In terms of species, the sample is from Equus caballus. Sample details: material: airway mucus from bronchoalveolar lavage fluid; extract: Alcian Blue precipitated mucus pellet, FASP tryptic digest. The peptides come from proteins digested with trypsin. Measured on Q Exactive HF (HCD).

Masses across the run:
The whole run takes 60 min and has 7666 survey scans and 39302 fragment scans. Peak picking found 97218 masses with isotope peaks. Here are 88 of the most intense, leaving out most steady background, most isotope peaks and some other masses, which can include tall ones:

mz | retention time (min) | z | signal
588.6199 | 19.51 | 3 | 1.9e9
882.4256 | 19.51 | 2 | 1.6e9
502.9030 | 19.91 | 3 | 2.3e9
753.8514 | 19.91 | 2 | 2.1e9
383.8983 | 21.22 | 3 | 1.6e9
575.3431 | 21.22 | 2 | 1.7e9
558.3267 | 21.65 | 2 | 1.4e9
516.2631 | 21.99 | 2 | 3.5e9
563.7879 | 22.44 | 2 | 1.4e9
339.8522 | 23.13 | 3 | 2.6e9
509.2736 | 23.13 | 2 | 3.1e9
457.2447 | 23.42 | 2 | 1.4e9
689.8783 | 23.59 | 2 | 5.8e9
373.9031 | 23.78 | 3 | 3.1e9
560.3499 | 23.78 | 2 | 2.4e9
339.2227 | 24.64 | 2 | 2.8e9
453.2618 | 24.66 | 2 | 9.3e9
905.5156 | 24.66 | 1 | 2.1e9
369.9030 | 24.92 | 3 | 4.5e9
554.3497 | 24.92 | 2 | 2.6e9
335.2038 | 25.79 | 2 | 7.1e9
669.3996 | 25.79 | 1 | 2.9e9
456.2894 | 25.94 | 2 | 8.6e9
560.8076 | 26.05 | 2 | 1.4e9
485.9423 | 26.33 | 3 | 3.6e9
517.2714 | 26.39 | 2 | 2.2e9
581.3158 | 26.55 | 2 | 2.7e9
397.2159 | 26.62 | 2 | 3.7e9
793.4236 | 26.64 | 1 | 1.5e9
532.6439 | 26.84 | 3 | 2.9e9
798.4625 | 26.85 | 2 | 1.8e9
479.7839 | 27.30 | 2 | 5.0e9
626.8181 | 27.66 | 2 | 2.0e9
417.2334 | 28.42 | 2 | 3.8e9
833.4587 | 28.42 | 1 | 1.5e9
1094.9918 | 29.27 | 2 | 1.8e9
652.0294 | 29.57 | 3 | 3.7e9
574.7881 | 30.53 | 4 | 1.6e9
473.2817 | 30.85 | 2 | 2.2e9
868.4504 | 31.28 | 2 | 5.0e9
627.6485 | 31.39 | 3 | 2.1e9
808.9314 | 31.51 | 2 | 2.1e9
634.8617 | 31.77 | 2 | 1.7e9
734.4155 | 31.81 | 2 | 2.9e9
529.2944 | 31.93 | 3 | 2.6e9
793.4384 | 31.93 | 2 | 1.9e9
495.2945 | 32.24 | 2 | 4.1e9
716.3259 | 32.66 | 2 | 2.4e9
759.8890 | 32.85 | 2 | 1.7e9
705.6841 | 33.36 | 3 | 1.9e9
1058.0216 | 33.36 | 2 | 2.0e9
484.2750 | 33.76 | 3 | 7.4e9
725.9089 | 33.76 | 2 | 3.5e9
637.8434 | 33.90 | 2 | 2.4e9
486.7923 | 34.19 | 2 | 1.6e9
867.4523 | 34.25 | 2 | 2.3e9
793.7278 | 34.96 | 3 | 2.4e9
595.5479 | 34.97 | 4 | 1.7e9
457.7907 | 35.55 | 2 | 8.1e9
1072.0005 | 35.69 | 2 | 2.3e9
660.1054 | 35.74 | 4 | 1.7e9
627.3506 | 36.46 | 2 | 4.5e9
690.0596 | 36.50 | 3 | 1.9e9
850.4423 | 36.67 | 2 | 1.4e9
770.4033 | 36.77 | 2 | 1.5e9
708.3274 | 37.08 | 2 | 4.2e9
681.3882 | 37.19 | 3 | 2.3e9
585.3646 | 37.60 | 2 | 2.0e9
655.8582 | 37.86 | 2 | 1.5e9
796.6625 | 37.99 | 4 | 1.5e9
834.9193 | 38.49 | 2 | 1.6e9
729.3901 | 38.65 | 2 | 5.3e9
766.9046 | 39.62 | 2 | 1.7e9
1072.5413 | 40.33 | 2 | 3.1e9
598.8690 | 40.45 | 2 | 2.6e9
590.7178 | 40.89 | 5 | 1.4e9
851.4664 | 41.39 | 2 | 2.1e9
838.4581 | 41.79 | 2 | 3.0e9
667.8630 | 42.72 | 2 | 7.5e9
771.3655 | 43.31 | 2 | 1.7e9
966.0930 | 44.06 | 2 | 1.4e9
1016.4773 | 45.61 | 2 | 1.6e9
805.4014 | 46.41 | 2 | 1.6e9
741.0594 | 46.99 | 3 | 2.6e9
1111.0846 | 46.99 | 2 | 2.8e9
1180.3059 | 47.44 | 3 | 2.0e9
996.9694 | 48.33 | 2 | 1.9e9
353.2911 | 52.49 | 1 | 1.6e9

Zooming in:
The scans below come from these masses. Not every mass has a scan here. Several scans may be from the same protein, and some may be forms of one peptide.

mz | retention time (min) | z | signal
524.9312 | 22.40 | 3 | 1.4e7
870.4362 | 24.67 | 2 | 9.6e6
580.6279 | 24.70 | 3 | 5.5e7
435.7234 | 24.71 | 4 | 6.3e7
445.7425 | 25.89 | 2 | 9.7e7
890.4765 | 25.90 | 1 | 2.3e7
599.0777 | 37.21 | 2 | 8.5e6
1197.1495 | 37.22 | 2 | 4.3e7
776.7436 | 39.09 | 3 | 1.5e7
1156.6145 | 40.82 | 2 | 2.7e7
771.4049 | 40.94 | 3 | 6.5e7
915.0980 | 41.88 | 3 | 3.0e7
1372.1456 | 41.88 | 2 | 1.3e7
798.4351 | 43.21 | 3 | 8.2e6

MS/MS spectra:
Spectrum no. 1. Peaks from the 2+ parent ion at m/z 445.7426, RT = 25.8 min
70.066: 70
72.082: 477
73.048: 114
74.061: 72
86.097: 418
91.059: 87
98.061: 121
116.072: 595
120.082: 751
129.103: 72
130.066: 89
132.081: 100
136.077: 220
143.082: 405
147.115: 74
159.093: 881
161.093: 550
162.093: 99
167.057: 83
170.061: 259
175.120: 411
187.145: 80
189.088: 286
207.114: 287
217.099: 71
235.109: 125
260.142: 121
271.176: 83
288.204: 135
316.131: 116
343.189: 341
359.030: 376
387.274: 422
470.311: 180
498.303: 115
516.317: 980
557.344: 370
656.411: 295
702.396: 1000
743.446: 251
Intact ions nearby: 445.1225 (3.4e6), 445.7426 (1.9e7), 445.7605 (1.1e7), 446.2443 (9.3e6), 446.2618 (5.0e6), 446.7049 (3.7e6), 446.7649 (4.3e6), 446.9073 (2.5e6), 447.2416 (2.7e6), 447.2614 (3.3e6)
Best hit: STWEVIR (99%)
Peaks accounted for: 72.082 [Imm-V] | 74.061 [Imm-T] | 86.097 [Imm-L/I] | 159.093 [Imm-W] | 161.093 [a2] | 175.120 [y1] | 189.088 [b2] | 271.176 [y2-NH3] | 288.204 [y2] | 316.131 [internal-WE] | 343.189 [y5-NH3^2] | 387.274 [y3] | 498.303 [y4-H2O] | 516.317 [y4] | 702.396 [y5]

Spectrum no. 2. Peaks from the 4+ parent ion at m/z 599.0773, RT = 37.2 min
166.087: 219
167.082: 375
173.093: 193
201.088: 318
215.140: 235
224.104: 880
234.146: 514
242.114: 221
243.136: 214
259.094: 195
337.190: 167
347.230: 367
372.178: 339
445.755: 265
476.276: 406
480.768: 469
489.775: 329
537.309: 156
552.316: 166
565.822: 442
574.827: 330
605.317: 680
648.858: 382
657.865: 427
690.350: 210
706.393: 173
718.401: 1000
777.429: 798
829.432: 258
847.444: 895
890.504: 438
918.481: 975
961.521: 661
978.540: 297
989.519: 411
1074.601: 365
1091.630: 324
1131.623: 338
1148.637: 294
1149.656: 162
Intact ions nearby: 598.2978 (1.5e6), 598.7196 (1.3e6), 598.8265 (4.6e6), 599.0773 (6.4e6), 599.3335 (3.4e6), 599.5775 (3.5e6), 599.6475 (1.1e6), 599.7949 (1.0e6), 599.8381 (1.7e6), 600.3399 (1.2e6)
Best hit: QSGAIIHTVALGPSAAAELEELSK via the M+1 peak (90%)
Peaks accounted for: 173.093 [internal-AE-CO] | 201.088 [internal-AE] | 215.140 [internal-EL-CO] | 224.104 [internal-GPS-H2O] | 234.146 [y2] | 242.114 [internal-GPS] | 243.136 [internal-EL] | 259.094 [internal-EE] | 347.230 [y3] | 372.178 [internal-ELE] | 476.276 [y4] | 480.768 [b10-H2O^2] | 489.775 [b10^2] | 537.309 [b11-H2O^2] | 552.316 [b6-H2O] | 565.822 [b12-H2O^2] | 574.827 [b12^2] | 605.317 [y5] | 657.865 [b14-H2O^2] | 718.401 [y6] | 829.432 [y7-H2O] | 847.444 [y7] | 918.481 [y8] | 961.521 [b10-NH3] | 978.540 [b10] | 989.519 [y9] | 1074.601 [b11-NH3] | 1091.630 [b11] | 1131.623 [b12-NH3] | 1148.637 [b12]

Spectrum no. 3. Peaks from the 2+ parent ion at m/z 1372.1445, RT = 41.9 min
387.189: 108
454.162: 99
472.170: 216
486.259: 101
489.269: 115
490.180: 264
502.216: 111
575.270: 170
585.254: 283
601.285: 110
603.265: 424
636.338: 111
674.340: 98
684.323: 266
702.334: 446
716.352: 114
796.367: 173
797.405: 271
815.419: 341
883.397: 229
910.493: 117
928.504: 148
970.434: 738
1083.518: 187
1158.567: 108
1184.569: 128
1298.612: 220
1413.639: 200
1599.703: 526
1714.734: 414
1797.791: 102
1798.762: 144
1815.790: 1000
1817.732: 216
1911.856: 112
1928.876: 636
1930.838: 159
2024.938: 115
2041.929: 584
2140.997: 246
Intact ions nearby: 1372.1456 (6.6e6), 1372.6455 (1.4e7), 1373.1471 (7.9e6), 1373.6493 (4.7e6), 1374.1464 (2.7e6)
Best hit: TDGSEIVLLTDGEDNTISSC[Carbamidomethyl]FNEVK (99%)
Peaks accounted for: 387.189 [internal-GSEI] | 472.170 [b5-H2O] | 489.269 [y4] | 490.180 [b5] | 575.270 [a6] | 585.254 [b6-H2O] | 603.265 [b6] | 636.338 [y5] | 674.340 [a7] | 684.323 [b7-H2O] | 702.334 [b7] | 796.367 [y6] | 797.405 [b8-H2O] | 815.419 [b8] | 883.397 [y7] | 910.493 [b9-H2O] | 928.504 [b9] | 970.434 [y8] | 1083.518 [y9] | 1184.569 [y10] | 1298.612 [y11] | 1413.639 [y12] | 1599.703 [y14] | 1714.734 [y15] | 1798.762 [y16-NH3] | 1815.790 [y16] | 1928.876 [y17] | 2024.938 [y18-NH3]

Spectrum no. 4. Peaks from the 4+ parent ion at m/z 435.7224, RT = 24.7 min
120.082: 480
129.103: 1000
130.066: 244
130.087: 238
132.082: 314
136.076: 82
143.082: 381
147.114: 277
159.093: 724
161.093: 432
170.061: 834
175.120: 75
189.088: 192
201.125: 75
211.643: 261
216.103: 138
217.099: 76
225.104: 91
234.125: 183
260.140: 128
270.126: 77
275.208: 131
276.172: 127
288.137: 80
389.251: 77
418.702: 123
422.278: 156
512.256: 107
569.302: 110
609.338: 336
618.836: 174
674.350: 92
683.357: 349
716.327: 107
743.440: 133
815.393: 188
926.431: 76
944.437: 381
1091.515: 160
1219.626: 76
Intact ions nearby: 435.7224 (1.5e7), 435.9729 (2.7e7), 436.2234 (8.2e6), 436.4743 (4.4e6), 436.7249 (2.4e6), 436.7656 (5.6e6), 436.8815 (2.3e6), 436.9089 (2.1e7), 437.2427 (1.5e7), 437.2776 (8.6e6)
Best hit: STWEVIRDSEDFKK (99%)
Peaks accounted for: 120.082 [Imm-F] | 129.103 [y1-H2O] | 130.087 [y1-NH3] | 147.114 [y1] | 159.093 [Imm-W] | 161.093 [a2] | 189.088 [b2] | 211.643 [y3^2] | 275.208 [y2] | 422.278 [y3] | 569.302 [y9^2] | 618.836 [y10^2] | 674.350 [y11-H2O^2] | 683.357 [y11^2] | 1219.626 [y10-NH3]

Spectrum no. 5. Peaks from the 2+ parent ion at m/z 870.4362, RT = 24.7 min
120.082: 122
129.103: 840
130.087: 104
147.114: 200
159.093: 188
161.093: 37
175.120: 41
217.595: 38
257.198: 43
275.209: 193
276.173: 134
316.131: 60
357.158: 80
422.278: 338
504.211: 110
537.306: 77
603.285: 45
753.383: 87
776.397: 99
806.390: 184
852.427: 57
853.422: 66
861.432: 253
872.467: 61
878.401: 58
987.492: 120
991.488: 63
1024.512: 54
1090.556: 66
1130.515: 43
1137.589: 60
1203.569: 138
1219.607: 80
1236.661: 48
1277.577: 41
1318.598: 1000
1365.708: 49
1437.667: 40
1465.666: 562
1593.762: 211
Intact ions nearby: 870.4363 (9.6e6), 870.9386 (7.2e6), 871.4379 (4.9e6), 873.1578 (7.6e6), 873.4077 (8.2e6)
Same neutral mass as scan 4, at another charge and at about the same time. Shared peaks include that scan's y1, y2 and y3.
Best hit: STWEVIRDSEDFKK (99%)
Peaks accounted for: 120.082 [Imm-F] | 129.103 [y1-H2O] | 130.087 [y1-NH3] | 147.114 [y1] | 159.093 [Imm-W] | 161.093 [a2] | 257.198 [y2-H2O] | 275.209 [y2] | 276.173 [internal-FK] | 316.131 [internal-WE] | 357.158 [b3-H2O] | 422.278 [y3] | 504.211 [b4] | 537.306 [y4] | 603.285 [b5] | 753.383 [y6] | 776.397 [y12^2] | 861.432 [precursor-H2O^2] | 872.467 [b7] | 987.492 [b8] | 1024.512 [y8] | 1137.589 [y9] | 1203.569 [b10] | 1236.661 [y10] | 1318.598 [b11] | 1365.708 [y11] | 1437.667 [a12] | 1465.666 [b12] | 1593.762 [b13]

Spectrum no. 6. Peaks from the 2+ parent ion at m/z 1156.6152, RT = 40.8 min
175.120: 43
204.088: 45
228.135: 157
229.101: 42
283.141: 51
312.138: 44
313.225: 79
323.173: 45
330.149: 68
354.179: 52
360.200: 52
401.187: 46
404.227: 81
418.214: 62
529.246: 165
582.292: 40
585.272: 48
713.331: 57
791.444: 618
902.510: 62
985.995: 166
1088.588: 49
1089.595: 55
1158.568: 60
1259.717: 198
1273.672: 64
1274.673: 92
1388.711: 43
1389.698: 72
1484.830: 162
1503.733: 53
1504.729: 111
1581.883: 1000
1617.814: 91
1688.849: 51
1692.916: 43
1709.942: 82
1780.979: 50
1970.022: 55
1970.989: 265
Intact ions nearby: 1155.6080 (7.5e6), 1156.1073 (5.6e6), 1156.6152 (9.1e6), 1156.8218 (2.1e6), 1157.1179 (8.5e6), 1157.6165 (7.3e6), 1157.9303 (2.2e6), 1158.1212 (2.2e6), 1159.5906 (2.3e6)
Best hit: TTPMTAQPPQPTFSLLQIGQR (90%)
Peaks accounted for: 175.120 [y1] | 229.101 [internal-PM] | 312.138 [internal-TPM-H2O] | 323.173 [internal-QPP] | 330.149 [internal-TPM] | 360.200 [y3] | 401.187 [internal-PMTA] | 529.246 [internal-PMTAQ] | 585.272 [b6-H2O] | 713.331 [b7-H2O] | 791.444 [y14^2] | 1259.717 [y11] | 1484.830 [y13] | 1581.883 [y14] | 1692.916 [y15-NH3] | 1709.942 [y15] | 1780.979 [y16]

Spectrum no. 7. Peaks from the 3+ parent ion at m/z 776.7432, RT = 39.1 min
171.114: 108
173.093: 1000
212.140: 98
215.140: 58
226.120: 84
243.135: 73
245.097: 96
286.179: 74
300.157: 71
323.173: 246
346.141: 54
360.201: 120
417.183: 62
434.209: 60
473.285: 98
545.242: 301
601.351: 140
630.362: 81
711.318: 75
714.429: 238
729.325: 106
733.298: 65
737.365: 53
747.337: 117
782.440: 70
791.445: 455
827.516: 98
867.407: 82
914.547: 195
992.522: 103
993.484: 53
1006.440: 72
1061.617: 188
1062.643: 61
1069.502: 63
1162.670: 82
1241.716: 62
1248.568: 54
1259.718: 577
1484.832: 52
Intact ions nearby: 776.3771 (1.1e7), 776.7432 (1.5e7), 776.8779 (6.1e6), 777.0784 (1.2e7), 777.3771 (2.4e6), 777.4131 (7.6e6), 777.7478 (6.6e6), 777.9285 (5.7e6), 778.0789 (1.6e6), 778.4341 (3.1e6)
Against scan 6, this peptide measures about 15.99 Da heavier. Recurring here: that scan's y3, y11, y13 and y14^2.
Best hit: TTPM[Oxidation]TAQPPQPTFSLLQIGQR (99%)
Peaks accounted for: 171.114 [internal-IG] | 173.093 [internal-TA] | 226.120 [internal-QP] | 245.097 [internal-PM[Oxidation]] | 300.157 [b3] | 323.173 [internal-QPP] | 360.201 [y3] | 417.183 [internal-PM[Oxidation]TA] | 473.285 [y4] | 545.242 [internal-PM[Oxidation]TAQ] | 601.351 [y5] | 630.362 [y11^2] | 714.429 [y6] | 729.325 [b7-H2O] | 747.337 [b7] | 782.440 [y14-H2O^2] | 791.445 [y14^2] | 827.516 [y7] | 914.547 [y8] | 1061.617 [y9] | 1069.502 [b10] | 1162.670 [y10] | 1241.716 [y11-H2O] | 1259.718 [y11] | 1484.832 [y13]

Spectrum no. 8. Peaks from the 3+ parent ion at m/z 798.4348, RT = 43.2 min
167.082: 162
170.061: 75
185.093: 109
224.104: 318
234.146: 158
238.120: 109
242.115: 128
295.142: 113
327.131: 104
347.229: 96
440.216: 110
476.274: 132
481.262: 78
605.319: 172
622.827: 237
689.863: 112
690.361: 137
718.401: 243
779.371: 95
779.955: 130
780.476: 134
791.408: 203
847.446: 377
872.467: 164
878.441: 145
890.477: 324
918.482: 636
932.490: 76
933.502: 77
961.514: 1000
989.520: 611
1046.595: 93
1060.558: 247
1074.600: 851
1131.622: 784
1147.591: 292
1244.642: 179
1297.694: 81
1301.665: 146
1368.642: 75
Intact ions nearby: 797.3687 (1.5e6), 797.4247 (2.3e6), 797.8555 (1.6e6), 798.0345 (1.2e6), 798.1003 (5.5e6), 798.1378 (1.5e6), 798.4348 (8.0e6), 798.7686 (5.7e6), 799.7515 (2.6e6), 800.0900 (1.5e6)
Best hit: QSGAIIHTVALGPSAAAELEELSK via the M+1 peak (80%) / Q[Deamidated]SGAIIHTVALGPSAAAELEELSK (20%)
Peaks accounted for, assuming the first: 167.082 [internal-PS-H2O] | 185.093 [internal-PS] | 224.104 [internal-GPS-H2O] | 234.146 [y2] | 242.115 [internal-GPS] | 327.131 [b4-NH3] | 347.229 [y3] | 440.216 [b5-NH3] | 476.274 [y4] | 481.262 [b10-NH3^2] | 605.319 [y5] | 622.827 [y12^2] | 690.361 [b7-NH3] | 718.401 [y6] | 791.408 [b8-NH3] | 847.446 [y7] | 890.477 [b9-NH3] | 918.482 [y8] | 961.514 [b10-NH3] | 989.520 [y9] | 1060.558 [y10] | 1074.600 [b11-NH3] | 1131.622 [b12-NH3] | 1147.591 [y11] | 1244.642 [y12] | 1301.665 [y13]

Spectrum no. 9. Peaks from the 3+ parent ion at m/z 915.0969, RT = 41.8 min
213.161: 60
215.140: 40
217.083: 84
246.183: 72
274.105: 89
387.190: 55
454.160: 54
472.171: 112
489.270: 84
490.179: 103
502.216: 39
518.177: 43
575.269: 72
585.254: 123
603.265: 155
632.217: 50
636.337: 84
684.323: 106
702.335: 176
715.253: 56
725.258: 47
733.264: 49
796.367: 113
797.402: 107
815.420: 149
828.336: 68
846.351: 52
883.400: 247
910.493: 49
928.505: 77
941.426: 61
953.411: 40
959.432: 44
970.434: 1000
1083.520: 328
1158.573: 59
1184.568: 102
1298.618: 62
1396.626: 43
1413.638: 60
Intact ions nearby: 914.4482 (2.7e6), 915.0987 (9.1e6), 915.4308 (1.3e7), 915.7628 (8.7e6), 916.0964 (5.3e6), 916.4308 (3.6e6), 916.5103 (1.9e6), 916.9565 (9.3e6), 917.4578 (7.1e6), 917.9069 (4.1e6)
Same neutral mass as scan 3, in a different charge state and at about the same time. Recurring here: that scan's y5, y6, y7, y8, y9, y10, y11 and y12.
Best hit: TDGSEIVLLTDGEDNTISSC[Carbamidomethyl]FNEVK (99%)
Peaks accounted for: 213.161 [internal-IV] | 215.140 [internal-LT] | 217.083 [b2] | 246.183 [y2] | 274.105 [b3] | 387.190 [internal-GSEI] | 472.171 [b5-H2O] | 489.270 [y4] | 490.179 [b5] | 575.269 [a6] | 585.254 [b6-H2O] | 603.265 [b6] | 636.337 [y5] | 684.323 [b7-H2O] | 702.335 [b7] | 796.367 [y6] | 797.402 [b8-H2O] | 815.420 [b8] | 883.400 [y7] | 910.493 [b9-H2O] | 928.505 [b9] | 953.411 [y8-NH3] | 970.434 [y8] | 1083.520 [y9] | 1184.568 [y10] | 1298.618 [y11] | 1413.638 [y12]

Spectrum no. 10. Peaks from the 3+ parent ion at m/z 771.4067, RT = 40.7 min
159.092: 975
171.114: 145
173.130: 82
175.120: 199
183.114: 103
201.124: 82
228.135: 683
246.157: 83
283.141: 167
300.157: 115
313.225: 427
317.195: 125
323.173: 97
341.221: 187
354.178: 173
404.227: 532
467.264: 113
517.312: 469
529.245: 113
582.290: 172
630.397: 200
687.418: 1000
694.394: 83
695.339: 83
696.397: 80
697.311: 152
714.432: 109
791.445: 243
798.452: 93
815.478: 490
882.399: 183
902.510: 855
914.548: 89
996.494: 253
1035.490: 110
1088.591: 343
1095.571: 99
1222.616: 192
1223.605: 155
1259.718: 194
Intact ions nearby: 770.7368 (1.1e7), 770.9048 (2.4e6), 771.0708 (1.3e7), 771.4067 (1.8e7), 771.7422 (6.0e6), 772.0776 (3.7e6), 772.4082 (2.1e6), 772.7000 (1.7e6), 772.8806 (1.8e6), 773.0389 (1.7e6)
The same neutral mass as scan 6, at another charge and at about the same time. Shared peaks include that scan's y1, y11 and y14^2.
Best hit: TTPMTAQPPQPTFSLLQIGQR (90%)
Peaks accounted for: 175.120 [y1] | 300.157 [b3] | 694.394 [y12^2] | 714.432 [y6] | 791.445 [y14^2] | 914.548 [y8] | 1035.490 [b10-H2O] | 1259.718 [y11]

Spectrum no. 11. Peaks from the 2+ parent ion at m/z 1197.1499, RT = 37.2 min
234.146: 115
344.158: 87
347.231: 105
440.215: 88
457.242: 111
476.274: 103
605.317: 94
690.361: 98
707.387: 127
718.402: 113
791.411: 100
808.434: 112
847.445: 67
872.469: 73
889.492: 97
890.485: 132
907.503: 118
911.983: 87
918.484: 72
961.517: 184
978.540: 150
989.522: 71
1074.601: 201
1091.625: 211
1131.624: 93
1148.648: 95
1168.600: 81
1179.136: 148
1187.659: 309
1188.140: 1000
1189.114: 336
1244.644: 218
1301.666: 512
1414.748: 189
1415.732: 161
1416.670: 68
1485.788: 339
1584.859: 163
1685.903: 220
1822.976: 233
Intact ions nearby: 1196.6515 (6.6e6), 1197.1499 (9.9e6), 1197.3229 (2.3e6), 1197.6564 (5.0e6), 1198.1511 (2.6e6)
Best hit: QSGAIIHTVALGPSAAAELEELSK via the M+1 peak (99%)
Peaks accounted for: 234.146 [y2] | 344.158 [b4] | 347.231 [y3] | 440.215 [b5-NH3] | 457.242 [b5] | 476.274 [y4] | 605.317 [y5] | 690.361 [b7-NH3] | 707.387 [b7] | 718.402 [y6] | 791.411 [b8-NH3] | 808.434 [b8] | 847.445 [y7] | 889.492 [b9-H2O] | 890.485 [b9-NH3] | 907.503 [b9] | 911.983 [y18^2] | 918.484 [y8] | 961.517 [b10-NH3] | 978.540 [b10] | 989.522 [y9] | 1074.601 [b11-NH3] | 1091.625 [b11] | 1131.624 [b12-NH3] | 1148.648 [b12] | 1188.140 [precursor-NH3^2] | 1244.644 [y12] | 1301.666 [y13] | 1414.748 [y14] | 1485.788 [y15] | 1584.859 [y16] | 1685.903 [y17] | 1822.976 [y18]

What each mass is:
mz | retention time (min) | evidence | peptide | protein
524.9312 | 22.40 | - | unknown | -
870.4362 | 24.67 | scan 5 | STWEVIRDSEDFKK | CLCA1
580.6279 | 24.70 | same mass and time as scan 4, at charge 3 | STWEVIRDSEDFKK | CLCA1
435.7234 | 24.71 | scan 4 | STWEVIRDSEDFKK | CLCA1
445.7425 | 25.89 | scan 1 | STWEVIR | CLCA1
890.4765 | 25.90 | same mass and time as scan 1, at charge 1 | STWEVIR | CLCA1
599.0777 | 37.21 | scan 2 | QSGAIIHTVALGPSAAAELEELSK via the M+1 peak | CLCA1
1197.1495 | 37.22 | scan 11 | QSGAIIHTVALGPSAAAELEELSK via the M+1 peak | CLCA1
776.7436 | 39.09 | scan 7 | TTPM[Oxidation]TAQPPQPTFSLLQIGQR | CLCA1
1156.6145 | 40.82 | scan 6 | TTPMTAQPPQPTFSLLQIGQR | CLCA1
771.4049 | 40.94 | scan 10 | TTPMTAQPPQPTFSLLQIGQR | CLCA1
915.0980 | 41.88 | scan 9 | TDGSEIVLLTDGEDNTISSC[Carbamidomethyl]FNEVK | CLCA1
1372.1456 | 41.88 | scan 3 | TDGSEIVLLTDGEDNTISSC[Carbamidomethyl]FNEVK | CLCA1
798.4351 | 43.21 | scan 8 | QSGAIIHTVALGPSAAAELEELSK via the M+1 peak (uncertain) | CLCA1

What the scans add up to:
- Scans 1, 2, 3, 4, 5, 6, 7, 8, 9, 10 and 11: 5 peptides of Calcium-activated chloride channel regulator 1 (CLCA1, Q2TU62). These scans cover residues 271-305 and 402-450 of its 913 residues.